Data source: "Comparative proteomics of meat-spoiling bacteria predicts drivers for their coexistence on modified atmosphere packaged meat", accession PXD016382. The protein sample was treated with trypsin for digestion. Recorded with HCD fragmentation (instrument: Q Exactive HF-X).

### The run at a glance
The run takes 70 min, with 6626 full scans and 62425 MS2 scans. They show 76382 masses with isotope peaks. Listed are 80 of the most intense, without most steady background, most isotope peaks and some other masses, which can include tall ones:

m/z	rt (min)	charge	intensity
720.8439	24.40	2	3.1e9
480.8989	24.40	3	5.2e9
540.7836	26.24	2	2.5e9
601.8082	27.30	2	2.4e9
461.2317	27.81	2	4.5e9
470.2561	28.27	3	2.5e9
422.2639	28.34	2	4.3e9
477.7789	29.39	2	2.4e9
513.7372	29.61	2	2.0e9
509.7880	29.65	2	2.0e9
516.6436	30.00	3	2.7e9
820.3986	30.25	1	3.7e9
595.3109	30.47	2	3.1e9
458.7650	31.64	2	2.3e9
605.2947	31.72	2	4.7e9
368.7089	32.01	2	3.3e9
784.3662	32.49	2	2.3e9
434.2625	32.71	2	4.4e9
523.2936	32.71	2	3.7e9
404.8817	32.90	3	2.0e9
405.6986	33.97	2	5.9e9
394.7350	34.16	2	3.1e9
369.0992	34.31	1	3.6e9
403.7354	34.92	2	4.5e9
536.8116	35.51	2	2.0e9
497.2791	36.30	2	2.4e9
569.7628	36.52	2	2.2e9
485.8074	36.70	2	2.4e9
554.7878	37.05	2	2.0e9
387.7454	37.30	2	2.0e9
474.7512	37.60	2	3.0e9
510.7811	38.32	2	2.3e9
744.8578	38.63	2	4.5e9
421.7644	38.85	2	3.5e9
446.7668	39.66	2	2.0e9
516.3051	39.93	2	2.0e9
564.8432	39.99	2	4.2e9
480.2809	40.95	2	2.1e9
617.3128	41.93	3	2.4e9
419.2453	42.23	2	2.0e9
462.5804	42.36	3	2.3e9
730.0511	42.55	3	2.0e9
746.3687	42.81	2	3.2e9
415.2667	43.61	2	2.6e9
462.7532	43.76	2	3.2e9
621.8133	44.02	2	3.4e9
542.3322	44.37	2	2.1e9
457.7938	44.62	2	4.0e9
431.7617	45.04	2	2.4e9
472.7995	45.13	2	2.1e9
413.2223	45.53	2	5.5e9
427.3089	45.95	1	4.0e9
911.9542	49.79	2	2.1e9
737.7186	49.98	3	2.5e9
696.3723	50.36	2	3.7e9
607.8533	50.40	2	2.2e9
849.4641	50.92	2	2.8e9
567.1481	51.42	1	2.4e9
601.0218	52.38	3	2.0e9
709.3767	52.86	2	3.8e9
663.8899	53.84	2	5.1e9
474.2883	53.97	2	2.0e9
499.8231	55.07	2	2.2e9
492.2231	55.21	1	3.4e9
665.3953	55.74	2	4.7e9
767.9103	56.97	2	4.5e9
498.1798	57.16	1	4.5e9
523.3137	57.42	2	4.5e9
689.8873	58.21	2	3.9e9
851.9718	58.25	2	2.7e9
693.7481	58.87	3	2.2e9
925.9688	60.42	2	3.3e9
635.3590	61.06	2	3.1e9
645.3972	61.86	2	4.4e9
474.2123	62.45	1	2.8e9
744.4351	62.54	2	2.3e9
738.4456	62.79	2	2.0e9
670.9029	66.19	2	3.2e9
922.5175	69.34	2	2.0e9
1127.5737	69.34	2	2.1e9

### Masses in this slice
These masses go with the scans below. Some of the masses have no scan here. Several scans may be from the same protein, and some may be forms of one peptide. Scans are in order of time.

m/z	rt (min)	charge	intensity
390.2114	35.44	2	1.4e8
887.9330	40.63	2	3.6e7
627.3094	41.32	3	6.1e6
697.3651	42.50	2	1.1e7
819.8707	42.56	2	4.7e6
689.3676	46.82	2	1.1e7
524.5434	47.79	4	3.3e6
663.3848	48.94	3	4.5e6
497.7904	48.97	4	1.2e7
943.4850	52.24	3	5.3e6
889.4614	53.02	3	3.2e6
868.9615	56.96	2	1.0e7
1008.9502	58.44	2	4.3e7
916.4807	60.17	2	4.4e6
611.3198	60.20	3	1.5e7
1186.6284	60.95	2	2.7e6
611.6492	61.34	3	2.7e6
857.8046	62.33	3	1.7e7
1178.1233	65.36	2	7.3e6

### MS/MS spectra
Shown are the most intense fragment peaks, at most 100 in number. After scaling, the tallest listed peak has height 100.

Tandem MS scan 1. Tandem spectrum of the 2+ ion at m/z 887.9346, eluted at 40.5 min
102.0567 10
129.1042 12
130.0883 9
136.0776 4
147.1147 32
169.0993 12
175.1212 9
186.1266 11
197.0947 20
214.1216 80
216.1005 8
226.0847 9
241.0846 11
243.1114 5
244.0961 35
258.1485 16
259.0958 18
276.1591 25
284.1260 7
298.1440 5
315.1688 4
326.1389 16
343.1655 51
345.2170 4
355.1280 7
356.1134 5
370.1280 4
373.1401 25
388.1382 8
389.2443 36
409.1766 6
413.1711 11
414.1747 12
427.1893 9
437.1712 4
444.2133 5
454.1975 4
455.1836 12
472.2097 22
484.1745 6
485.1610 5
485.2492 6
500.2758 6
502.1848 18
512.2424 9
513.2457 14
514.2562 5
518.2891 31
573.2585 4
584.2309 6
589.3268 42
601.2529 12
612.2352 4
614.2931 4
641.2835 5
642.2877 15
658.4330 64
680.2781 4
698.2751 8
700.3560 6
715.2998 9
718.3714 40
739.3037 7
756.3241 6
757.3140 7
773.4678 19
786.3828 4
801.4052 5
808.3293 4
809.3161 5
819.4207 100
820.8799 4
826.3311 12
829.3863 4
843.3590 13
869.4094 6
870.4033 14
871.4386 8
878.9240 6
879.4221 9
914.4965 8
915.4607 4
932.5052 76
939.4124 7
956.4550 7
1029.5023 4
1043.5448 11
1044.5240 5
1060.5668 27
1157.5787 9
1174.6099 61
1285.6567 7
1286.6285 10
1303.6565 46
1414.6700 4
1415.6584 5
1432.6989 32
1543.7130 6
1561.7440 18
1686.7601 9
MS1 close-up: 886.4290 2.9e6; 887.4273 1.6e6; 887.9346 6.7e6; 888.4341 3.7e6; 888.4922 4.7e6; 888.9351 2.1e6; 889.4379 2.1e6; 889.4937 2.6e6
Fragment assignments: 147.1147: y1 +K | 276.1591: y2 +E | 389.2443: y3 +L | 518.2891: y4 +E | 589.3268: y5 +A | 718.3714: y6 +E | 819.4207: y7 +T | 932.5052: y8 +L | 1060.5668: y9 +Q | 1174.6099: y10 +N | 1303.6565: y11 +E | 1432.6989: y12 +E | 1561.7440: y13 +E | 214.1216: b2 +VN | 343.1655: b3 +E | 472.2097: b4 +E | 601.2529: b5 +E | 715.2998: b6 +N | 843.3590: b7 +Q | 129.1042: y1-H2O | 130.0883: y1-NH3 | 258.1485: y2-H2O | 500.2758: y4-H2O | 700.3560: y6-H2O | 801.4052: y7-H2O | 914.4965: y8-H2O | 1043.5448: y9-NH3 | 1157.5787: y10-NH3 | 1286.6285: y11-NH3 | 829.3863: y14-H2O^2 | 197.0947: b2-NH3 | 326.1389: b3-NH3 | 454.1975: b4-H2O | 455.1836: b4-NH3 | 584.2309: b5-NH3 | 698.2751: b6-NH3 | 826.3311: b7-NH3 | 939.4124: b8-NH3 | 186.1266: a2 | 315.1688: a3 | 444.2133: a4 | 573.2585: a5 | 878.9240: prec-H2O^2 | 879.4221: prec-NH3^2 | 216.1005: internal-NE-CO | 226.0847: internal-NE-H2O | 241.0846: internal-EE-H2O | 243.1114: internal-NQ | 244.0961: internal-NE | 259.0958: internal-EE | 355.1280: internal-NEE-H2O | 370.1280: internal-EEE-H2O | 373.1401: internal-NEE | 388.1382: internal-EEE | 502.1848: internal-NEEE | 102.0567: imm(E)
Assignment: VNEEENQLTEAELEK
ID confidence: 0.99
From: UDP-N-acetylglucosamine 1-carboxyvinyltransferase (murA, A0AAW9JLJ6)

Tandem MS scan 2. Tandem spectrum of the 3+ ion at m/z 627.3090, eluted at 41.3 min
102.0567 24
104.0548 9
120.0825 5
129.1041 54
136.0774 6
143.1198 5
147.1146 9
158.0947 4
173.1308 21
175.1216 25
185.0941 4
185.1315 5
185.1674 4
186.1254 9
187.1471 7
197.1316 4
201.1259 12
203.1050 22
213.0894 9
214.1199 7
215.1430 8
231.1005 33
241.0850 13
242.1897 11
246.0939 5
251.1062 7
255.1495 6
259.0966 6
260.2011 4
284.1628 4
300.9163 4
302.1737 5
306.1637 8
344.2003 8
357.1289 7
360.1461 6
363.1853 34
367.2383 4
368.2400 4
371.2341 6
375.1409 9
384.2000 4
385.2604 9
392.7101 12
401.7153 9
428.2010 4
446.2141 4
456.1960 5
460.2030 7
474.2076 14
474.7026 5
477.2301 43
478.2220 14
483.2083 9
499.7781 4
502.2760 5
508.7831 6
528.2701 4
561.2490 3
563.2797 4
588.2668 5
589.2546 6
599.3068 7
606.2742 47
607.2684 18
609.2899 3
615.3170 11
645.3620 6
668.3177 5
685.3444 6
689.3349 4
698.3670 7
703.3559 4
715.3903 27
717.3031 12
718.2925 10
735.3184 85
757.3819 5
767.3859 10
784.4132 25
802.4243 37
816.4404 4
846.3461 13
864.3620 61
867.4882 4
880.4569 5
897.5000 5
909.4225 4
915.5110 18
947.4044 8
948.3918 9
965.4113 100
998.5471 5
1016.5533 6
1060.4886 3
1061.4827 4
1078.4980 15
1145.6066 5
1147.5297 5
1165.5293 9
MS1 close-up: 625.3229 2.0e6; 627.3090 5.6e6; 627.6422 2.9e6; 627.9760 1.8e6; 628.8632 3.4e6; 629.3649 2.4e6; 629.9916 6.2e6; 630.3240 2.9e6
Fragment assignments: 175.1216: y1 +R | 306.1637: y2 +M | 363.1853: y3 +G | 477.2301: y4 +N | 606.2742: y5 +E | 735.3184: y6 +E | 864.3620: y7 +E | 965.4113: y8 +T | 483.2083: y8^2 | 1078.4980: y9 +I | 1165.5293: y10 +S | 242.1897: b2 +LK | 371.2341: b3 +E | 502.2760: b4 +M | 715.3903: b6 +NV | 802.4243: b7 +S | 401.7153: b7^2 | 915.5110: b8 +I | 1016.5533: b9 +T | 508.7831: b9^2 | 1145.6066: b10 +E | 158.0947: y1-NH3 | 460.2030: y4-NH3 | 588.2668: y5-H2O | 717.3031: y6-H2O | 718.2925: y6-NH3 | 846.3461: y7-H2O | 947.4044: y8-H2O | 948.3918: y8-NH3 | 474.2076: y8-H2O^2 | 1060.4886: y9-H2O | 1147.5297: y10-H2O | 698.3670: b6-NH3 | 784.4132: b7-H2O | 392.7101: b7-H2O^2 | 897.5000: b8-H2O | 998.5471: b9-H2O | 499.7781: b9-H2O^2 | 173.1308: internal-SI-CO | 186.1254: internal-NV-CO | 187.1471: internal-IT-CO | 197.1316: internal-IT-H2O | 201.1259: internal-SI | 203.1050: internal-TE-CO | 213.0894: internal-TE-H2O | 214.1199: internal-NV | 215.1430: internal-IT | 231.1005: internal-TE | 241.0850: internal-EE-H2O | 246.0939: internal-MN | 259.0966: internal-EE | 284.1628: internal-SIT-H2O | 302.1737: internal-SIT | 357.1289: internal-EMN-H2O | 360.1461: internal-TEE | 375.1409: internal-EMN | 102.0567: imm(E) | 104.0548: imm(M) | 1061.4827: y9-H2O iso1
Assignment: LKEMNVSITEEENGMR
ID confidence: 0.98
From: UDP-N-acetylglucosamine 1-carboxyvinyltransferase (murA, A0AAW9JLJ6)

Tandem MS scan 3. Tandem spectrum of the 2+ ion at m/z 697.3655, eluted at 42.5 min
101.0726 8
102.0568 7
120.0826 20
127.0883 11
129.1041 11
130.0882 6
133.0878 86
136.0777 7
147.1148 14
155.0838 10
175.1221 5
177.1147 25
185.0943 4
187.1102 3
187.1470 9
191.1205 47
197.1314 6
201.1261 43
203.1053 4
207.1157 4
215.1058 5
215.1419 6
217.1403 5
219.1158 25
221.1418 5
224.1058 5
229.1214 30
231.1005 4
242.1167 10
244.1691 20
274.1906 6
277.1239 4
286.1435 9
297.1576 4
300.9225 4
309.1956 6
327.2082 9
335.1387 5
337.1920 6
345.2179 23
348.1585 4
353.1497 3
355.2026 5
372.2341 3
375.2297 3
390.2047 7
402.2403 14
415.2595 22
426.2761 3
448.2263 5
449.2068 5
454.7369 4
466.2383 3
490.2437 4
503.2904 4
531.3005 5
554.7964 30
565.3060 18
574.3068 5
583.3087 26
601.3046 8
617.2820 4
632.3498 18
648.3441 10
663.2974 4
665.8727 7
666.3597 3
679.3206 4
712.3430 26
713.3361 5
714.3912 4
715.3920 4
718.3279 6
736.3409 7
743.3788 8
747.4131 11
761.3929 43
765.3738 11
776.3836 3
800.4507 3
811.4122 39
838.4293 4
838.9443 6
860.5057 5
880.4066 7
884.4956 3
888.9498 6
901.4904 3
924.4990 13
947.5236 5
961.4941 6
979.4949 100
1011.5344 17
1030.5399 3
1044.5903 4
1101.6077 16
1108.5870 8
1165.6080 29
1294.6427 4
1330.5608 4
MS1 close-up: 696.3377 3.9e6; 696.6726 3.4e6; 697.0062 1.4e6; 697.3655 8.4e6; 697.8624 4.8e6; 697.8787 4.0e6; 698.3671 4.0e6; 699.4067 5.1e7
Fragment assignments: 147.1148: y1 +K | 345.2179: y3 +PT | 402.2403: y4 +G | 565.3060: y5 +Y | 712.3430: y6 +M[Oxidation] | 811.4122: y7 +V | 924.4990: y8 +L | 1011.5344: y9 +S | 1108.5870: y10 +P | 554.7964: y10^2 | 1165.6080: y11 +G | 1294.6427: y12 +E | 229.1214: b2 +VE | 286.1435: b3 +G | 129.1041: y1-H2O | 130.0882: y1-NH3 | 327.2082: y3-H2O | 648.3441: y6-CH4SO | 348.1585: y6-NH3^2 | 747.4131: y7-CH4SO | 1044.5903: y10-CH4SO | 1101.6077: y11-CH4SO | 574.3068: y11-H2O^2 | 201.1261: a2 | 224.1058: internal-GPS-H2O | 242.1167: internal-GPS | 355.2026: internal-GPSL | 102.0568: imm(E) | 136.0777: imm(Y)
Assignment: VEGPSLVM[Oxidation]YGPTK
ID confidence: 0.99
From: UDP-N-acetylglucosamine 1-carboxyvinyltransferase (murA, A0AAW9JLJ6)

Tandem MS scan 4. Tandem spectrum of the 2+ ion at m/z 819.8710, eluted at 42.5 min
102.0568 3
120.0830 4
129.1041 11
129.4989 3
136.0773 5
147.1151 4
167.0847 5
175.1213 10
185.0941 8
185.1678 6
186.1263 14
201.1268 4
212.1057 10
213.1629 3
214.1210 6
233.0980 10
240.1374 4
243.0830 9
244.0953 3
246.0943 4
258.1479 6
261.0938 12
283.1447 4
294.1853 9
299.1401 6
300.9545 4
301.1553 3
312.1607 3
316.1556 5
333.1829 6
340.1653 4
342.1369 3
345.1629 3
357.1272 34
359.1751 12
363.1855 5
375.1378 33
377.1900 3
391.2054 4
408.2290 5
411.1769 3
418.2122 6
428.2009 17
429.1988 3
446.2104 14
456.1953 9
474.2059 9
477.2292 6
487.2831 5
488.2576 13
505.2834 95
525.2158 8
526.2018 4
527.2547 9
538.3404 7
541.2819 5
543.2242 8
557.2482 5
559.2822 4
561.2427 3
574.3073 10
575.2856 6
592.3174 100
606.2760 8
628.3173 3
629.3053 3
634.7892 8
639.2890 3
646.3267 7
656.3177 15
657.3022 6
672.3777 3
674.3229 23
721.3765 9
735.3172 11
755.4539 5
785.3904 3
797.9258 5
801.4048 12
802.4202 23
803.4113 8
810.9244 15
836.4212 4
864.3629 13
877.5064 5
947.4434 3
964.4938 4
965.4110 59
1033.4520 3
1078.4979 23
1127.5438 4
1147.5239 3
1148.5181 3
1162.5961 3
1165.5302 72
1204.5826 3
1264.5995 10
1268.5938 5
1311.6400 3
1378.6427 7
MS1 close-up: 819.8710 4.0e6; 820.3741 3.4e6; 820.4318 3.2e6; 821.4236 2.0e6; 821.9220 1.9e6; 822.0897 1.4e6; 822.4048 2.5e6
Relative to scan 2, this peptide measures about 241.18 Da lighter. The peaks in common include that scan's y3, y4, y5, y6, y7, y8, y9 and y10. Shifted by that mass: scan 2's b4 to 261.0938 (b2 here), b6 to 474.2059 (b4 here), b7 to 561.2427 (b5 here), b8 to 674.3229 (b6 here).
Fragment assignments: 175.1213: y1 +R | 363.1855: y3 +GM | 477.2292: y4 +N | 606.2760: y5 +E | 735.3172: y6 +E | 864.3629: y7 +E | 965.4110: y8 +T | 1078.4979: y9 +I | 1165.5302: y10 +S | 1264.5995: y11 +V | 1378.6427: y12 +N | 261.0938: b2 +EM | 375.1378: b3 +N | 474.2059: b4 +V | 561.2427: b5 +S | 674.3229: b6 +I | 1147.5239: y10-H2O | 243.0830: b2-H2O | 357.1272: b3-H2O | 456.1953: b4-H2O | 543.2242: b5-H2O | 656.3177: b6-H2O | 657.3022: b6-NH3 | 102.0568: a1 | 233.0980: a2 | 446.2104: a4 | 646.3267: a6 | 283.1447: internal-NVS-H2O | 301.1553: internal-NVS | 345.1629: internal-MNV | 1148.5181: y10-H2O iso1
Assignment: EMNVSITEEENGMR
ID confidence: 0.99
From: UDP-N-acetylglucosamine 1-carboxyvinyltransferase (murA, A0AAW9JLJ6)

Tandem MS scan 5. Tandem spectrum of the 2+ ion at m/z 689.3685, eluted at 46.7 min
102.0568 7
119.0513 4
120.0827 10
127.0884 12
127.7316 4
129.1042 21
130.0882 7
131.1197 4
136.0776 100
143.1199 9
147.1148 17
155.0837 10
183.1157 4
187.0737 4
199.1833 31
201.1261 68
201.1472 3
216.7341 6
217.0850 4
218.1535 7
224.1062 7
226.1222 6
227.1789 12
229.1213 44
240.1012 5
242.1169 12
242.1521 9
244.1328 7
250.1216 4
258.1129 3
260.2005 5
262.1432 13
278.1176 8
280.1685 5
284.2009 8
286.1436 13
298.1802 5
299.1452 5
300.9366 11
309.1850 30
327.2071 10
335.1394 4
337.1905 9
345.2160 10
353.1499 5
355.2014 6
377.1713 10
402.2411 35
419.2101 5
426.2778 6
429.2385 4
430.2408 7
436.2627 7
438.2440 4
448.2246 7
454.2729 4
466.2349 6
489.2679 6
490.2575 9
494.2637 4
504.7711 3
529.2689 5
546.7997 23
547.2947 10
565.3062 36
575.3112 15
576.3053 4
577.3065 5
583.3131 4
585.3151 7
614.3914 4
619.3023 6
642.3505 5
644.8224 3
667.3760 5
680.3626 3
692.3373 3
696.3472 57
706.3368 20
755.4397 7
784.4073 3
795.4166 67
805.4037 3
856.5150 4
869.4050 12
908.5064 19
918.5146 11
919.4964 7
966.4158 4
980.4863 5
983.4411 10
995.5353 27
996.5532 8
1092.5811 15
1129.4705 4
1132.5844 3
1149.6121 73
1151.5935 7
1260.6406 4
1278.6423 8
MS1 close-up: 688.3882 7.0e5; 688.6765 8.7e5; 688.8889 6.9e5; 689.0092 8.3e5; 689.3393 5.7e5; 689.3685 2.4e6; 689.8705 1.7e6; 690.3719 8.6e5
Relative to scan 3, this peptide measures about 15.99 Da lighter. Recurring here: scan 3's b2, b3, y1, y3, y4 and y5. Shifted by that mass: scan 3's y6 to 696.3472, y7 to 795.4166, y8 to 908.5064, y9 to 995.5353, y10 to 1092.5811.
Fragment assignments: 147.1148: y1 +K | 345.2160: y3 +PT | 402.2411: y4 +G | 565.3062: y5 +Y | 696.3472: y6 +M | 795.4166: y7 +V | 908.5064: y8 +L | 995.5353: y9 +S | 1092.5811: y10 +P | 546.7997: y10^2 | 1149.6121: y11 +G | 575.3112: y11^2 | 229.1213: b2 +VE | 286.1436: b3 +G | 583.3131: b6 +PSL | 129.1042: y1-H2O | 130.0882: y1-NH3 | 327.2071: y3-H2O | 547.2947: y5-H2O | 489.2679: y9-H2O^2 | 1132.5844: y11-NH3 | 1260.6406: y12-H2O | 201.1261: a2 | 680.3626: prec-H2O^2 | 127.0884: internal-GP-CO | 155.0837: internal-GP | 187.0737: internal-EG | 224.1062: internal-GPS-H2O | 242.1169: internal-GPS | 280.1685: internal-PSL-H2O | 298.1802: internal-PSL | 355.2014: internal-GPSL | 102.0568: imm(E) | 136.0776: imm(Y)
Assignment: VEGPSLVMYGPTK
ID confidence: 0.99
From: UDP-N-acetylglucosamine 1-carboxyvinyltransferase (murA, A0AAW9JLJ6)

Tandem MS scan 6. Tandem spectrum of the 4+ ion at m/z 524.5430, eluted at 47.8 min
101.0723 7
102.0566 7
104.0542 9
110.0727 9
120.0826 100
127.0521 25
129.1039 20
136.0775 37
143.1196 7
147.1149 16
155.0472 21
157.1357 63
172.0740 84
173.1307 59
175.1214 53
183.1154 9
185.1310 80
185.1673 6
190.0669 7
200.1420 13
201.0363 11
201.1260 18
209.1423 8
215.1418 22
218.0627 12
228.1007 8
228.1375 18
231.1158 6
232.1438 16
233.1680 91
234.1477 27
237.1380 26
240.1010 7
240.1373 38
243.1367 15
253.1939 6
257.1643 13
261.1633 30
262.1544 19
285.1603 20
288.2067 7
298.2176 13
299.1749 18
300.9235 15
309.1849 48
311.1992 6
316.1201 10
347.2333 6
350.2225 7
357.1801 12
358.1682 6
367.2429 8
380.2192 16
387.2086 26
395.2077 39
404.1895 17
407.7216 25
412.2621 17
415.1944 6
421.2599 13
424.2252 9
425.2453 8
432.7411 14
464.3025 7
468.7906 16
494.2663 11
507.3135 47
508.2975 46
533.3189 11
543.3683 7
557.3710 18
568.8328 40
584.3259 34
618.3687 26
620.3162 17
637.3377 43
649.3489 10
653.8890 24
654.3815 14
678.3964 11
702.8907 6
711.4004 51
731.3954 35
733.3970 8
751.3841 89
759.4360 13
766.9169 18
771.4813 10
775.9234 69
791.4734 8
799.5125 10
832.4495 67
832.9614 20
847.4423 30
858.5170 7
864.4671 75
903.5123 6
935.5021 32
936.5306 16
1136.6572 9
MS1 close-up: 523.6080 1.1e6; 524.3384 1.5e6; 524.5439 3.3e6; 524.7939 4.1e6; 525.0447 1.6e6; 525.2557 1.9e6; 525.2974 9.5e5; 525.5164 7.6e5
Fragment assignments: 147.1149: y1 +K | 234.1477: y2 +S | 347.2333: y3 +I | 557.3710: y5 +PL | 799.5125: y7 +NK | 468.7906: y8^2 +H | 533.3189: y9^2 +E | 1136.6572: y10 +A | 568.8328: y10^2 | 618.3687: y11^2 +V | 653.8890: y12^2 +A | 711.4004: y13^2 +D | 775.9234: y14^2 +E | 172.0740: b2 +GN | 285.1603: b3 +I | 129.1039: y1-H2O | 702.8907: y13-NH3^2 | 766.9169: y14-H2O^2 | 155.0472: b2-NH3 | 257.1643: a3 | 316.1201: internal-EDA | 357.1801: internal-DAVA | 358.1682: internal-IED | 102.0566: imm(E) | 110.0727: imm(H) | 120.0826: imm(F)
Assignment: GNIFIEDAVAEHNKPLISK
ID confidence: 0.99
From: UDP-N-acetylglucosamine 1-carboxyvinyltransferase (murA, A0AAW9JLJ6)
Probably mixed in: LALNELYGR (2+, m/z 524.80): 175.1214: y1 | 185.1310: b2 | 232.1438: y2 | 298.2176: b3 | 395.2077: y3 | 412.2621: b4 | 508.2975: y4 | 637.3377: y5 | 751.3841: y6 | 864.4671: y7 | 935.5021: y8

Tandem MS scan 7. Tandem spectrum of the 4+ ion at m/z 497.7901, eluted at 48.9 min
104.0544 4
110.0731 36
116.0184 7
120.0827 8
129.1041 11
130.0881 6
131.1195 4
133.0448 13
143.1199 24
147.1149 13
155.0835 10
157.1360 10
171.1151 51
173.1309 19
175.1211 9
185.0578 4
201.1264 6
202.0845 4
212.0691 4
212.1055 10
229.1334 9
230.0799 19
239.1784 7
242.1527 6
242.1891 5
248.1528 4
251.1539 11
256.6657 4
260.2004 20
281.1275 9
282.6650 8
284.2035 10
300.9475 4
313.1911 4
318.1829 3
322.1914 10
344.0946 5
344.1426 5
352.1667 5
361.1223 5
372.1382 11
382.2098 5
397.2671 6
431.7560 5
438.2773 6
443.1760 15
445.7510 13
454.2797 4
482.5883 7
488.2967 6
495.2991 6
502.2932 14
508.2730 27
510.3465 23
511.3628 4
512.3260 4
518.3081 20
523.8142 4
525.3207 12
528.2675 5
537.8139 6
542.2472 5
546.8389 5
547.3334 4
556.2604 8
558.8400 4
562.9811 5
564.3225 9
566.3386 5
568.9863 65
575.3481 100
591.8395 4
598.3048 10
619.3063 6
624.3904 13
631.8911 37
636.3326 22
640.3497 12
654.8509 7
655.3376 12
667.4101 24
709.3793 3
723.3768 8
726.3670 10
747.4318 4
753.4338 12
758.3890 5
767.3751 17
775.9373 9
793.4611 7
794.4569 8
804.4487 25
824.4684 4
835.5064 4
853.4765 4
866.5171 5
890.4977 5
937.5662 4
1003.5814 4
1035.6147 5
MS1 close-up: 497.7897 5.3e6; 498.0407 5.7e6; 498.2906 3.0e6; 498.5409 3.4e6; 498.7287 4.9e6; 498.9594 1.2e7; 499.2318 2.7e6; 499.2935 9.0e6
Fragment assignments: 147.1149: y1 +K | 260.2004: y2 +L | 510.3465: y4 +LH | 313.1911: y5^2 +D | 546.8389: y9^2 | 575.3481: y10^2 +G | 631.8911: y11^2 +I | 667.4101: y12^2 +A | 747.4318: y13^2 +C[Carbamidomethyl] | 775.9373: y14^2 +G | 804.4487: y15^2 +G | 568.9863: y16^3 +P | 171.1151: b2 +VA | 284.2035: b3 +L | 438.2773: b5 +PG | 495.2991: b6 +G | 655.3376: b7 +C[Carbamidomethyl] | 726.3670: b8 +A | 129.1041: y1-H2O | 130.0881: y1-NH3 | 242.1891: y2-H2O | 566.3386: y10-H2O^2 | 143.1199: a2 | 155.0835: internal-PG | 212.1055: internal-PGG | 242.1527: internal-AIG | 251.1539: internal-LH | 372.1382: internal-PGGC[Carbamidomethyl] | 443.1760: internal-PGGC[Carbamidomethyl]A | 556.2604: internal-PGGC[Carbamidomethyl]AI | 110.0731: imm(H) | 133.0448: imm(C(cam))
Assignment: VALPGGC[Carbamidomethyl]AIGTRPIDLHLK
ID confidence: 0.99
From: UDP-N-acetylglucosamine 1-carboxyvinyltransferase (murA, A0AAW9JLJ6)

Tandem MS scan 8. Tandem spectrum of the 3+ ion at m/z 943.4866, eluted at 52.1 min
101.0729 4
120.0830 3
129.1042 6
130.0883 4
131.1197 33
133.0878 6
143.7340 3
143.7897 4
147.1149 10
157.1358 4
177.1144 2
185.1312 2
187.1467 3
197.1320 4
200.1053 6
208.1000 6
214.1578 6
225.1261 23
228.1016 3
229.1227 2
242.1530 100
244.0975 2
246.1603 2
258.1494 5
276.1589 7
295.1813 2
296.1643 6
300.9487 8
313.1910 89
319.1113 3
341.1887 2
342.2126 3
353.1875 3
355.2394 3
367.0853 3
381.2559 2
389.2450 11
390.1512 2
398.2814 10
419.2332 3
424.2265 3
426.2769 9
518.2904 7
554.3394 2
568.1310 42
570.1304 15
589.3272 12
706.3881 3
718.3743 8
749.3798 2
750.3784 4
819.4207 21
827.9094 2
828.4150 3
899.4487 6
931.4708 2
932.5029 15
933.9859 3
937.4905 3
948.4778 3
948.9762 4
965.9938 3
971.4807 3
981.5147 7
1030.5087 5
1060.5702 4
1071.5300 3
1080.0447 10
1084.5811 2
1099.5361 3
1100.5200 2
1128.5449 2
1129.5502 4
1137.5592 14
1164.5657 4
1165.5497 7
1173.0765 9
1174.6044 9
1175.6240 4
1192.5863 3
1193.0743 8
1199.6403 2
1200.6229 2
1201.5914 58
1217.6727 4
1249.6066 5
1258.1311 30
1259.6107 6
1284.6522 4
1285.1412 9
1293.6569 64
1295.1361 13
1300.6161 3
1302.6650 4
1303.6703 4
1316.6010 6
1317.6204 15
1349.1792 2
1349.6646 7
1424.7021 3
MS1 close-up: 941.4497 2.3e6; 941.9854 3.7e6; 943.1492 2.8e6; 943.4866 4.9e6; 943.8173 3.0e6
Fragment assignments: 147.1149: y1 +K | 276.1589: y2 +E | 389.2450: y3 +L | 518.2904: y4 +E | 589.3272: y5 +A | 718.3743: y6 +E | 819.4207: y7 +T | 932.5029: y8 +L | 1060.5702: y9 +Q | 1174.6044: y10 +N | 1303.6703: y11 +E | 965.9938: y16^2 | 1030.5087: y17^2 +E | 1080.0447: y18^2 +V | 1137.5592: y19^2 +D | 1173.0765: y20^2 +A | 1201.5914: y21^2 +G | 1258.1311: y22^2 +L | 1293.6569: y23^2 +A | 242.1530: b2 +LQ | 313.1910: b3 +A | 426.2769: b4 +L | 554.3394: b6 +GA | 948.4778: b17^2 | 129.1042: y1-H2O | 130.0883: y1-NH3 | 258.1494: y2-H2O | 1071.5300: y18-NH3^2 | 1128.5449: y19-H2O^2 | 1164.5657: y20-NH3^2 | 1192.5863: y21-H2O^2 | 1193.0743: y21-NH3^2 | 1249.6066: y22-NH3^2 | 1284.6522: y23-H2O^2 | 1285.1412: y23-NH3^2 | 1349.1792: y24-NH3^2 | 225.1261: b2-NH3 | 295.1813: b3-H2O | 296.1643: b3-NH3 | 214.1578: a2 | 398.2814: a4 | 157.1358: internal-AL-CO | 185.1312: internal-AL | 200.1053: internal-QA | 229.1227: internal-VE | 244.0975: internal-NE | 101.0729: imm(Q) | 948.9762: b17^2 iso1
Assignment: LQALGADVERVNEEENQLTEAELEK isolated at M+1
ID confidence: 0.99
From: UDP-N-acetylglucosamine 1-carboxyvinyltransferase (murA, A0AAW9JLJ6)

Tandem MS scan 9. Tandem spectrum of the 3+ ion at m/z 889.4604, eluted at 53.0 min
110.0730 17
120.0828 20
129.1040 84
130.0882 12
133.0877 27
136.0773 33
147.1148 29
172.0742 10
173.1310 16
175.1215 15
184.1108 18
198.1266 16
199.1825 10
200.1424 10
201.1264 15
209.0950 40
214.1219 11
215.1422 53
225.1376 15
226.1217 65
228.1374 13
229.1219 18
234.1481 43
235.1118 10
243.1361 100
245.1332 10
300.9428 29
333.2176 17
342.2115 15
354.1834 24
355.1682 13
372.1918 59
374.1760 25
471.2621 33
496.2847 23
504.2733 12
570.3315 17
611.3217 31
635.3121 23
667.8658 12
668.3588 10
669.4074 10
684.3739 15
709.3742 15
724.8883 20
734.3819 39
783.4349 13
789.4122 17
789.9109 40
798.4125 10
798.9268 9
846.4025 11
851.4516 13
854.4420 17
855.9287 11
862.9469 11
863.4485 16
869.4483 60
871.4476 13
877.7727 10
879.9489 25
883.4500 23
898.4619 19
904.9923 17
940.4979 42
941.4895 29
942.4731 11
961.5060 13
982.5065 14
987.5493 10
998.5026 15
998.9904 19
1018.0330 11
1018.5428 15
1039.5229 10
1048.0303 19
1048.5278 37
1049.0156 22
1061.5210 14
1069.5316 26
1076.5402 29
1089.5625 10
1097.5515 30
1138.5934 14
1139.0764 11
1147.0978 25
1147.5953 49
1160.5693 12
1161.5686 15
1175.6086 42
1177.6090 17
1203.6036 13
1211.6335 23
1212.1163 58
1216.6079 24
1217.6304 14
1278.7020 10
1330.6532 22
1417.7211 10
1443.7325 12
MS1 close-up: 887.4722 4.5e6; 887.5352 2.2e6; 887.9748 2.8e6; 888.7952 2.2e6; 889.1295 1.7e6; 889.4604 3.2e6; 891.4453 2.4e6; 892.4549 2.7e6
Fragment assignments: 147.1148: y1 +K | 234.1481: y2 +S | 333.2176: y3 +V | 496.2847: y4 +Y | 869.4483: y7 +PFE | 940.4979: y8 +A | 1069.5316: y9 +E | 1216.6079: y10 +F | 1330.6532: y11 +N | 1443.7325: y12 +L | 998.5026: y17^2 | 1048.0303: y18^2 +V | 1097.5515: y19^2 +V | 1147.0978: y20^2 +V | 372.1918: b3 +NKE | 471.2621: b4 +V | 570.3315: b5 +V | 669.4074: b6 +V | 783.4349: b7 +N | 611.3217: b11^2 | 667.8658: b12^2 +L | 724.8883: b13^2 +N | 798.4125: b14^2 +F | 862.9469: b15^2 +E | 898.4619: b16^2 +A | 129.1040: y1-H2O | 130.0882: y1-NH3 | 851.4516: y7-H2O | 1039.5229: y18-NH3^2 | 1138.5934: y20-NH3^2 | 225.1376: b2-H2O | 226.1217: b2-NH3 | 354.1834: b3-H2O | 355.1682: b3-NH3 | 789.4122: b14-H2O^2 | 789.9109: b14-NH3^2 | 854.4420: b15-NH3^2 | 1076.5402: b19-NH3^2 | 374.1760: internal-PFE | 110.0730: imm(H) | 120.0828: imm(F) | 136.0773: imm(Y) | 863.4485: b15^2 iso1 | 1048.5278: y18^2 iso1 | 1147.5953: y20^2 iso1
Assignment: NKEVVVNATHELNFEAPFEYVSK isolated at M+2
ID confidence: 0.99
From: UDP-N-acetylglucosamine 1-carboxyvinyltransferase (murA, A0AAW9JLJ6)

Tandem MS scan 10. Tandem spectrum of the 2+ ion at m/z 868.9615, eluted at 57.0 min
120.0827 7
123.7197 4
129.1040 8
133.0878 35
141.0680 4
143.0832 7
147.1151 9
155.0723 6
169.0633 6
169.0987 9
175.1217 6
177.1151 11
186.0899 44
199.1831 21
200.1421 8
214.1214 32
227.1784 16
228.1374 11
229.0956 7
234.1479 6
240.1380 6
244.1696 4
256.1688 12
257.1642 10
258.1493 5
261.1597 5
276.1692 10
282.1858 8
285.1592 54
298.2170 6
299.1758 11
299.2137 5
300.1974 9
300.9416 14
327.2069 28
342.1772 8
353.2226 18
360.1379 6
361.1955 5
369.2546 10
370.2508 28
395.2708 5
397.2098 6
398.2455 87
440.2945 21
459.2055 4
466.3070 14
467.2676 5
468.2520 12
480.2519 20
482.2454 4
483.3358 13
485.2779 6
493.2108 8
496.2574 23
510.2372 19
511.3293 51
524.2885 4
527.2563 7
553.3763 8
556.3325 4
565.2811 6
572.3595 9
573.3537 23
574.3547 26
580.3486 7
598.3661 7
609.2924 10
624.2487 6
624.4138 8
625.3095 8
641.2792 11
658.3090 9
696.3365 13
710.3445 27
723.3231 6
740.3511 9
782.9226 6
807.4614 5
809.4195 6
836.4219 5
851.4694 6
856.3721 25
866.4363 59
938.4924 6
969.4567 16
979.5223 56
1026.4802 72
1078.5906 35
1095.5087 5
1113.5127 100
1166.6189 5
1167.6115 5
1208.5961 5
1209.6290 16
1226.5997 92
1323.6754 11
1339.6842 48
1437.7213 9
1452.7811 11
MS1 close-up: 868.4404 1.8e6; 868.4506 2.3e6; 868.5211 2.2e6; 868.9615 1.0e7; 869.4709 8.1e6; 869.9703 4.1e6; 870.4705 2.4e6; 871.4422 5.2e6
Fragment assignments: 175.1217: y1 +R | 276.1692: y2 +T | 496.2574: y4 +GY | 696.3365: y6 +AE | 856.3721: y7 +C[Carbamidomethyl] | 969.4567: y8 +L | 1026.4802: y9 +G | 1113.5127: y10 +S | 1226.5997: y11 +L | 1339.6842: y12 +I | 1452.7811: y13 +L | 143.0832: b2 +AA | 214.1214: b3 +A | 285.1592: b4 +A | 398.2455: b5 +L | 511.3293: b6 +I | 624.4138: b7 +L | 1095.5087: y10-H2O | 1208.5961: y11-H2O | 257.1642: a4 | 370.2508: a5 | 483.3358: a6 | 199.1831: internal-LI-CO | 227.1784: internal-LI | 240.1380: internal-LSG-H2O | 256.1688: internal-AAL | 258.1493: internal-LSG | 298.2170: internal-ALI | 327.2069: internal-AAAL | 369.2546: internal-AALI
Assignment: AAAALILSGLC[Carbamidomethyl]AEGYTR
ID confidence: 0.90
From: UDP-N-acetylglucosamine 1-carboxyvinyltransferase (murA, A0AAW9JLJ6)
Probably mixed in: ANLNNMVIGVTEGFEK (2+, m/z 868.45): 147.1151: y1 | 186.0899: b2 | 299.1758: b3 | 480.2519: y4 | 609.2924: y5 | 658.3090: b6 | 710.3445: y6 | 809.4195: y7 | 866.4363: y8 | 979.5223: y9 | 1078.5906: y10 | 1209.6290: y11 | 1323.6754: y12 | 1437.7213: y13

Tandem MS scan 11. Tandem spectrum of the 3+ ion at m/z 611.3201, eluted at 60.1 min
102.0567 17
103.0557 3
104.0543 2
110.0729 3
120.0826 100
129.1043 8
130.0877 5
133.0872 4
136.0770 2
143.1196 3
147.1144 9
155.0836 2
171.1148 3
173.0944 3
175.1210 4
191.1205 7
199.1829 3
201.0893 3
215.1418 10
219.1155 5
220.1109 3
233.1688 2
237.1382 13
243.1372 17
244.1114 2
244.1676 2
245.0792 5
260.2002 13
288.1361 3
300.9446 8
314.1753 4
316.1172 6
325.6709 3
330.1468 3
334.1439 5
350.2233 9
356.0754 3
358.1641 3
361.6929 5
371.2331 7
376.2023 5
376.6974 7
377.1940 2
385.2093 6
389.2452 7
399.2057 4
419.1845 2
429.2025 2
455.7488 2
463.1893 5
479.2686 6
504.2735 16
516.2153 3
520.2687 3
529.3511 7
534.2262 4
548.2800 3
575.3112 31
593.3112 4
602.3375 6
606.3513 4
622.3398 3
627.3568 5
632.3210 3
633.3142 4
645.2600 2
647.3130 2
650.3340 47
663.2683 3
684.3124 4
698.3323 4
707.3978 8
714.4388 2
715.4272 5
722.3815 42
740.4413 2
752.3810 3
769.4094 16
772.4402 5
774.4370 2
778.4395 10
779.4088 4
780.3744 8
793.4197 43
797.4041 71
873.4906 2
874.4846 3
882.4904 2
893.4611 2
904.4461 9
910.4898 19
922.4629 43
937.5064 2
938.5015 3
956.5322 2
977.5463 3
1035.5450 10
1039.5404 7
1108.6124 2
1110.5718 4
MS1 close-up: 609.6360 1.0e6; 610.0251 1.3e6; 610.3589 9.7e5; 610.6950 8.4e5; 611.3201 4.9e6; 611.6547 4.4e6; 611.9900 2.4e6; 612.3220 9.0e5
Fragment assignments: 147.1144: y1 +K | 260.2002: y2 +L | 389.2452: y3 +E | 504.2735: y4 +D | 575.3112: y5 +A | 722.3815: y6 +F | 361.6929: y6^2 | 793.4197: y7 +A | 922.4629: y8 +E | 1035.5450: y9 +I | 237.1382: b2 +VH | 350.2233: b3 +I | 479.2686: b4 +E | 593.3112: b5 +N | 650.3340: b6 +G | 325.6709: b6^2 | 797.4041: b7 +F | 399.2057: b7^2 | 910.4898: b8 +I | 455.7488: b8^2 | 1039.5404: b9 +E | 520.2687: b9^2 | 1110.5718: b10 +A | 129.1043: y1-H2O | 130.0877: y1-NH3 | 371.2331: y3-H2O | 904.4461: y8-H2O | 632.3210: b6-H2O | 780.3744: b7-NH3 | 893.4611: b8-NH3 | 622.3398: a6 | 769.4094: a7 | 882.4904: a8 | 173.0944: internal-EA-CO | 191.1205: internal-AF-CO | 201.0893: internal-EA | 215.1418: internal-IE-CO | 219.1155: internal-AF | 243.1372: internal-IE | 245.0792: internal-DE | 314.1753: internal-IEA | 316.1172: internal-ADE | 334.1439: internal-FAD | 358.1641: internal-DEL | 429.2025: internal-ADEL | 463.1893: internal-FADE | 102.0567: imm(E) | 110.0729: imm(H) | 120.0826: imm(F)
Assignment: VHIENGFIEAFADELK
ID confidence: 0.99
From: UDP-N-acetylglucosamine 1-carboxyvinyltransferase (murA, A0AAW9JLJ6)

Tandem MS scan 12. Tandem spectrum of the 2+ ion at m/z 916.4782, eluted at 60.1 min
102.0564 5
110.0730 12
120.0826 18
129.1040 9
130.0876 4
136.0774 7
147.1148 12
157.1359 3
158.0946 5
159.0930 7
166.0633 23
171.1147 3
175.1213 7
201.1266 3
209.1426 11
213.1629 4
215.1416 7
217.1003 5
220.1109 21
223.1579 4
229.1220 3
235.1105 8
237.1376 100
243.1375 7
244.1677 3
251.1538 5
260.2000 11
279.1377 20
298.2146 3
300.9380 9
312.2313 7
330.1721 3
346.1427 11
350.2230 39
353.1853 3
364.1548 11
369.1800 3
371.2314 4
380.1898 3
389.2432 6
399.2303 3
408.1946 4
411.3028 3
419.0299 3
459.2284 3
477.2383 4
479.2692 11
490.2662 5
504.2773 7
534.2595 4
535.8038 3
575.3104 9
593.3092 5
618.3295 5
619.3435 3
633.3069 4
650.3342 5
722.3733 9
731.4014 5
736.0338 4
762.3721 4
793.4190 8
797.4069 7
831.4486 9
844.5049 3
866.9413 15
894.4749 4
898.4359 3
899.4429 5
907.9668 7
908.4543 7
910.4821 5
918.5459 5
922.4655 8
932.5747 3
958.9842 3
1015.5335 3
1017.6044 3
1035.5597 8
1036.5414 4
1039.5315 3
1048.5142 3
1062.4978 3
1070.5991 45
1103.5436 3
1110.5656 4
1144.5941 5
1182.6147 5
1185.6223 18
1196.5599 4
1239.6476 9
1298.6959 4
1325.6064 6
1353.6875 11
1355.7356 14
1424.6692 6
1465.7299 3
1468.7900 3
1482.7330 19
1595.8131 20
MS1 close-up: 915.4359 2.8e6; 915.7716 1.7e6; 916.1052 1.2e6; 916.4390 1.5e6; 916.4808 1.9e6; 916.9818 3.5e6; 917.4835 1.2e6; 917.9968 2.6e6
Same neutral mass as scan 11, in a different charge state and at about the same time. The peaks in common include that scan's y2, y3, y4, y5, y6, y7, y8 and y9.
Fragment assignments: 147.1148: y1 +K | 260.2000: y2 +L | 389.2432: y3 +E | 504.2773: y4 +D | 575.3104: y5 +A | 722.3733: y6 +F | 793.4190: y7 +A | 922.4655: y8 +E | 1035.5597: y9 +I | 1182.6147: y10 +F | 1239.6476: y11 +G | 1353.6875: y12 +N | 1482.7330: y13 +E | 1595.8131: y14 +I | 866.9413: y15^2 +H | 237.1376: b2 +VH | 350.2230: b3 +I | 479.2692: b4 +E | 593.3092: b5 +N | 650.3342: b6 +G | 797.4069: b7 +F | 910.4821: b8 +I | 1039.5315: b9 +E | 1110.5656: b10 +A | 129.1040: y1-H2O | 130.0876: y1-NH3 | 371.2314: y3-H2O | 633.3069: b6-NH3 | 209.1426: a2 | 907.9668: prec-NH3^2 | 215.1416: internal-IE-CO | 223.1579: internal-HI-CO | 243.1375: internal-IE | 251.1538: internal-HI | 102.0564: imm(E) | 110.0730: imm(H) | 120.0826: imm(F)
Assignment: VHIENGFIEAFADELK
ID confidence: 0.99
From: UDP-N-acetylglucosamine 1-carboxyvinyltransferase (murA, A0AAW9JLJ6)

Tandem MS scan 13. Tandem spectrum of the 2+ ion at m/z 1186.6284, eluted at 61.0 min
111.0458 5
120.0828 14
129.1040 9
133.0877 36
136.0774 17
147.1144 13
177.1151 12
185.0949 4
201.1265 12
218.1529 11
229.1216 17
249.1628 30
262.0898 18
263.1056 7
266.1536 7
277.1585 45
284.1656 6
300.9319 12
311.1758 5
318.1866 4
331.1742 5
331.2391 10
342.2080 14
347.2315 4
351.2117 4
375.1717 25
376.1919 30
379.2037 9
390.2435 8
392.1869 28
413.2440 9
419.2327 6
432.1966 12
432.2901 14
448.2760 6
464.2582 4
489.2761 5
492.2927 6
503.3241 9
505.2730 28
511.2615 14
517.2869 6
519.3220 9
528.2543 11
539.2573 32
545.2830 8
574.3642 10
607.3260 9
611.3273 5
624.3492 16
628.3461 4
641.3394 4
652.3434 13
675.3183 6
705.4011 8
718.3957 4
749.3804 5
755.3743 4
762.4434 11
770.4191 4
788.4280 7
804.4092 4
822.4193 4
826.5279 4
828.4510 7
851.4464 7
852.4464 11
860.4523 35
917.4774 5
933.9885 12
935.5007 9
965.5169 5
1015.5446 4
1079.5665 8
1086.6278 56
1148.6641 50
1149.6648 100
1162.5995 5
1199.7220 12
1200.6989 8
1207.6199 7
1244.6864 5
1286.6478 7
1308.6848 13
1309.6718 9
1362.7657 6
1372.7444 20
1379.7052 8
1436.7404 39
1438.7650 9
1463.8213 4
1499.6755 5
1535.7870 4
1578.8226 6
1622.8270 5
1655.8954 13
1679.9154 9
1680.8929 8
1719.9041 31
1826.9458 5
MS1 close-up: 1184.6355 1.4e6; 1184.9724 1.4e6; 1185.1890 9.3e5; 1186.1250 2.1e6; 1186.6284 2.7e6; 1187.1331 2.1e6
Fragment assignments: 147.1144: y1 +K | 218.1529: y2 +A | 331.2391: y3 +L | 432.2901: y4 +T | 503.3241: y5 +A | 574.3642: y6 +A | 705.4011: y7 +M | 852.4464: y8 +M[Oxidation] | 965.5169: y9 +I | 1079.5665: y10 +N | 1207.6199: y11 +Q | 1308.6848: y12 +T | 1379.7052: y13 +A | 1436.7404: y14 +G | 1535.7870: y15 +V | 1622.8270: y16 +S | 1719.9041: y17 +P | 860.4523: y17^2 | 933.9885: y18^2 +F | 277.1585: b2 +IY | 390.2435: b3 +L | 505.2730: b4 +D | 652.3434: b5 +F | 935.5007: b8 +PSV | 129.1040: y1-H2O | 201.1265: y2-NH3 | 1244.6864: y12-CH4SO | 1372.7444: y14-CH4SO | 1655.8954: y17-CH4SO | 828.4510: y17-CH4SO^2 | 851.4464: y17-H2O^2 | 917.4774: b8-H2O | 249.1628: a2 | 624.3492: a5 | 266.1536: internal-PSV-H2O | 284.1656: internal-PSV | 375.1717: internal-NIM[Oxidation] | 376.1919: internal-LDF | 392.1869: internal-YLD | 539.2573: internal-YLDF | 120.0828: imm(F) | 136.0774: imm(Y)
Assignment: IYLDFPSVGATQNIM[Oxidation]MAATLAK isolated at M+1
ID confidence: 0.90
Next best: IYLDFPSVGATQNIMM[Oxidation]AATLAK isolated at M+1, 0.05
From: UDP-N-acetylglucosamine 1-carboxyvinyltransferase (murA, A0AAW9JLJ6)

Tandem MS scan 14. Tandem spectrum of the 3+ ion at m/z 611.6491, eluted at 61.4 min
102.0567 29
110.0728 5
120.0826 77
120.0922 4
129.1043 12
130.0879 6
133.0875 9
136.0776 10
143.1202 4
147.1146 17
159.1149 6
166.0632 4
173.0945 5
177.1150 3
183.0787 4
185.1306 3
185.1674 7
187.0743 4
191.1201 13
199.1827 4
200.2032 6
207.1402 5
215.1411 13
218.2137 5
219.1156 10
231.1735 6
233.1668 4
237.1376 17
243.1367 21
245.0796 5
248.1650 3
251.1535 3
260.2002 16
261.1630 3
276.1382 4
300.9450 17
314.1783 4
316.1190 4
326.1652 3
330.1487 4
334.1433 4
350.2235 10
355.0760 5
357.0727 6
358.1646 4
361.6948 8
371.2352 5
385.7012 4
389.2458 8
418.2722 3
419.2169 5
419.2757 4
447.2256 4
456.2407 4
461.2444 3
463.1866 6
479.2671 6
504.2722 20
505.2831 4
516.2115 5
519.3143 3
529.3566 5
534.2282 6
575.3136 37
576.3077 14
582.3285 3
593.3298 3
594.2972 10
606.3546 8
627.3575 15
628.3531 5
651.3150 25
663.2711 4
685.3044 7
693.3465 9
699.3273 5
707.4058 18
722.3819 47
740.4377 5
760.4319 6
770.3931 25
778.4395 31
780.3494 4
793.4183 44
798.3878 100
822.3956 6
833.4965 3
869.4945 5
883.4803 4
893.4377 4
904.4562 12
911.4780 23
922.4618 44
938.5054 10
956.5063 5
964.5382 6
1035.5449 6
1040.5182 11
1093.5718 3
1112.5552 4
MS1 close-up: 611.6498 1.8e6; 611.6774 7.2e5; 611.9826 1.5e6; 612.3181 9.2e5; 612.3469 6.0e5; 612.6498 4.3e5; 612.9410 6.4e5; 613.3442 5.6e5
Against scan 12, this peptide measures about 0.98 Da heavier. The peaks in common include scan 12's y2, y3, y4, y5, y6, y7, y8 and y9. Shifted by that mass: scan 12's b5 to 594.2972, b6 to 651.3150, b7 to 798.3878, b8 to 911.4780, b9 to 1040.5182.
Fragment assignments: 147.1146: y1 +K | 260.2002: y2 +L | 389.2458: y3 +E | 504.2722: y4 +D | 575.3136: y5 +A | 722.3819: y6 +F | 361.6948: y6^2 | 793.4183: y7 +A | 922.4618: y8 +E | 1035.5449: y9 +I | 237.1376: b2 +VH | 350.2235: b3 +I | 479.2671: b4 +E | 594.2972: b5 +N[Deamidated] | 651.3150: b6 +G | 326.1652: b6^2 | 798.3878: b7 +F | 911.4780: b8 +I | 456.2407: b8^2 | 1040.5182: b9 +E | 129.1043: y1-H2O | 130.0879: y1-NH3 | 371.2352: y3-H2O | 904.4562: y8-H2O | 770.3931: a7 | 883.4803: a8 | 187.0743: internal-AD | 191.1201: internal-AF-CO | 215.1411: internal-IE-CO | 219.1156: internal-AF | 233.1668: internal-FI-CO | 243.1367: internal-IE | 245.0796: internal-EN[Deamidated] | 251.1535: internal-HI | 261.1630: internal-FI | 316.1190: internal-ADE | 334.1433: internal-FAD | 358.1646: internal-IEN[Deamidated] | 461.2444: internal-FIEA | 463.1866: internal-FADE | 102.0567: imm(E) | 110.0728: imm(H) | 120.0826: imm(F)
Assignment: VHIEN[Deamidated]GFIEAFADELK
ID confidence: 0.99
From: UDP-N-acetylglucosamine 1-carboxyvinyltransferase (murA, A0AAW9JLJ6)

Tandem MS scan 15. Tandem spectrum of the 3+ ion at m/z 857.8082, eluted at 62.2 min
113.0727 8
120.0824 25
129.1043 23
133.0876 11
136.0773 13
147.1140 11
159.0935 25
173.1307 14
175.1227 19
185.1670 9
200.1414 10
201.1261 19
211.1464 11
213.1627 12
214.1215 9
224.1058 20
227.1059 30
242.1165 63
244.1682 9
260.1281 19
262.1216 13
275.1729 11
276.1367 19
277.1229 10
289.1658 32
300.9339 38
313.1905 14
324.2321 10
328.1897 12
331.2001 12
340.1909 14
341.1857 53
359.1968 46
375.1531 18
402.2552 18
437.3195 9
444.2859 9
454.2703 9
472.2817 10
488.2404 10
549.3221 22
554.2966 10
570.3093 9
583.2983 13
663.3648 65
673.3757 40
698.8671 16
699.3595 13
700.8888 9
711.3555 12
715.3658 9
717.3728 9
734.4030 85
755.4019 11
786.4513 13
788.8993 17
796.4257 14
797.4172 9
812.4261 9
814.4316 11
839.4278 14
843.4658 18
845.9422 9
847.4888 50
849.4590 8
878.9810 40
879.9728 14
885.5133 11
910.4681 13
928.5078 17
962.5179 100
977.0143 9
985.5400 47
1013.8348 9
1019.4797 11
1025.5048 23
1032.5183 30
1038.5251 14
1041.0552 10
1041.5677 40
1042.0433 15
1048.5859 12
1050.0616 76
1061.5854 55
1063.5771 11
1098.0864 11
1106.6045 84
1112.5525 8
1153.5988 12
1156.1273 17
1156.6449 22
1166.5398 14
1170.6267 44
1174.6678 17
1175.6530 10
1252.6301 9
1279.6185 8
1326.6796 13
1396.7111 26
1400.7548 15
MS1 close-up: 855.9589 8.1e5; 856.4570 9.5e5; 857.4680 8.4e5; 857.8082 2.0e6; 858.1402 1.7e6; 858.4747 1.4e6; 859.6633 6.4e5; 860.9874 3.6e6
Fragment assignments: 175.1227: y1 +R | 289.1658: y2 +N | 402.2552: y3 +L | 549.3221: y4 +F | 663.3648: y5 +N | 734.4030: y6 +A | 847.4888: y7 +L | 962.5179: y8 +D | 1061.5854: y9 +V | 1174.6678: y10 +I | 1400.7548: y12 +PE | 700.8888: y12^2 | 843.4658: y14^2 +RE | 878.9810: y15^2 +A | 928.5078: y16^2 +V | 985.5400: y17^2 +N | 1050.0616: y18^2 +E | 1106.6045: y19^2 +I | 1156.1273: y20^2 +V | 260.1281: b3 +GTT | 359.1968: b4 +V | 472.2817: b5 +I | 715.3658: b7 +EN | 814.4316: b8 +V | 1041.5677: b10 +AR | 1170.6267: b11 +E | 1396.7111: b13 +PE | 698.8671: b13^2 | 755.4019: b14^2 +I | 717.3728: y6-NH3 | 1156.6449: y10-H2O | 977.0143: y17-NH3^2 | 1041.0552: y18-H2O^2 | 1098.0864: y19-NH3^2 | 242.1165: b3-H2O | 341.1857: b4-H2O | 454.2703: b5-H2O | 796.4257: b8-H2O | 797.4172: b8-NH3 | 1153.5988: b11-NH3 | 331.2001: a4 | 444.2859: a5 | 173.1307: internal-TV-CO | 185.1670: internal-VI-CO | 201.1261: internal-TV | 213.1627: internal-VI | 214.1215: internal-NV | 227.1059: internal-EP | 262.1216: internal-NF | 328.1897: internal-IVD | 340.1909: internal-PEI | 120.0824: imm(F)
Assignment: GTTVIENVAREPEIVDLANFLNR isolated at M+1
ID confidence: 0.99
From: UDP-N-acetylglucosamine 1-carboxyvinyltransferase (murA, A0AAW9JLJ6)

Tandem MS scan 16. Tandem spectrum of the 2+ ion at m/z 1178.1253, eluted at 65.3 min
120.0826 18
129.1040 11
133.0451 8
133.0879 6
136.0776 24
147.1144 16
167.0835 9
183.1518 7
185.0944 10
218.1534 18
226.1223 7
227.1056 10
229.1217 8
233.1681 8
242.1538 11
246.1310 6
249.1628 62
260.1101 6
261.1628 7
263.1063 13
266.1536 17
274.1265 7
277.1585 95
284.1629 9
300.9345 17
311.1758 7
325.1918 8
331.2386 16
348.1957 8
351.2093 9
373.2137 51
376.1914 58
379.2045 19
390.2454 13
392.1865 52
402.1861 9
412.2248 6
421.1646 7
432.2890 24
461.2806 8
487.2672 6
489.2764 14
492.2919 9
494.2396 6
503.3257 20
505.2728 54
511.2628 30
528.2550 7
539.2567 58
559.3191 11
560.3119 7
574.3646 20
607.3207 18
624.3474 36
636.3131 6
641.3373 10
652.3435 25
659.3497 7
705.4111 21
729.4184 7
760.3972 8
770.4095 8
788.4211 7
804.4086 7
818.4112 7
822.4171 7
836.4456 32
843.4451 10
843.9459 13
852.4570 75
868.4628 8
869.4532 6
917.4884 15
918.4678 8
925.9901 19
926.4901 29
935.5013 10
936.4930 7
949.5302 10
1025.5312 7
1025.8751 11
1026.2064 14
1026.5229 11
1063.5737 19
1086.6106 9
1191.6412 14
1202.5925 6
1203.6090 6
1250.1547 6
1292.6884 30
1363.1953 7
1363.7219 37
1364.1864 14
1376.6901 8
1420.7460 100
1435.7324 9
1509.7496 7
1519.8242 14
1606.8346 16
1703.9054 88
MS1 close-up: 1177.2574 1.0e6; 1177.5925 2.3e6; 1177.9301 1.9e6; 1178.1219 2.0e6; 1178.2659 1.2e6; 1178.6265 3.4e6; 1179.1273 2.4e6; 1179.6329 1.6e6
Fragment assignments: 147.1144: y1 +K | 218.1534: y2 +A | 331.2386: y3 +L | 432.2890: y4 +T | 503.3257: y5 +A | 574.3646: y6 +A | 705.4111: y7 +M | 836.4456: y8 +M | 949.5302: y9 +I | 1063.5737: y10 +N | 1191.6412: y11 +Q | 1292.6884: y12 +T | 1363.7219: y13 +A | 1420.7460: y14 +G | 1519.8242: y15 +V | 1606.8346: y16 +S | 1703.9054: y17 +P | 852.4570: y17^2 | 925.9901: y18^2 +F | 277.1585: b2 +IY | 390.2454: b3 +L | 505.2728: b4 +D | 652.3435: b5 +F | 935.5013: b8 +PSV | 129.1040: y1-H2O | 843.4451: y17-H2O^2 | 843.9459: y17-NH3^2 | 487.2672: b4-H2O | 818.4112: b7-H2O | 917.4884: b8-H2O | 249.1628: a2 | 624.3474: a5 | 167.0835: internal-PS-H2O | 185.0944: internal-PS | 229.1217: internal-LD | 263.1063: internal-DF | 266.1536: internal-PSV-H2O | 274.1265: internal-MAA | 284.1629: internal-PSV | 376.1914: internal-LDF | 392.1865: internal-YLD | 412.2248: internal-PSVGA | 539.2567: internal-YLDF | 120.0826: imm(F) | 136.0776: imm(Y) | 926.4901: y18^2 iso1
Assignment: IYLDFPSVGATQNIMMAATLAK
ID confidence: 0.99
From: UDP-N-acetylglucosamine 1-carboxyvinyltransferase (murA, A0AAW9JLJ6)

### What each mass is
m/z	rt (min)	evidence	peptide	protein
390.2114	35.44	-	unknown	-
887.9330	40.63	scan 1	VNEEENQLTEAELEK	murA
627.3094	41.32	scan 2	LKEMNVSITEEENGMR	murA
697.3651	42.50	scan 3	VEGPSLVM[Oxidation]YGPTK	murA
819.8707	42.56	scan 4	EMNVSITEEENGMR	murA
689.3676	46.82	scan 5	VEGPSLVMYGPTK	murA
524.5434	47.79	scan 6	GNIFIEDAVAEHNKPLISK	murA
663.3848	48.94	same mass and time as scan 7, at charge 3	VALPGGC[Carbamidomethyl]AIGTRPIDLHLK	murA
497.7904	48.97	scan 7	VALPGGC[Carbamidomethyl]AIGTRPIDLHLK	murA
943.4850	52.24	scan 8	LQALGADVERVNEEENQLTEAELEK isolated at M+1	murA
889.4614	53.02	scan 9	NKEVVVNATHELNFEAPFEYVSK isolated at M+2	murA
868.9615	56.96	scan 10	AAAALILSGLC[Carbamidomethyl]AEGYTR	murA
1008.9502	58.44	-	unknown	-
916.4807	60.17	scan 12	VHIENGFIEAFADELK	murA
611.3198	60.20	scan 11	VHIENGFIEAFADELK	murA
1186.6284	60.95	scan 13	IYLDFPSVGATQNIM[Oxidation]MAATLAK isolated at M+1 (site uncertain)	murA
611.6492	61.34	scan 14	VHIEN[Deamidated]GFIEAFADELK	murA
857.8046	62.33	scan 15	GTTVIENVAREPEIVDLANFLNR isolated at M+1	murA
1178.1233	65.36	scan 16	IYLDFPSVGATQNIMMAATLAK	murA

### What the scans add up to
- Scans 1, 2, 3, 4, 5, 6, 7, 8, 9, 10, 11, 12, 13, 14, 15 and 16: 12 peptides of UDP-N-acetylglucosamine 1-carboxyvinyltransferase (murA, A0AAW9JLJ6). These scans cover residues 71-93, 113-131, 140-155, 159-203, 250-284, 349-361, 374-390 and 408-432 of its 435 residues.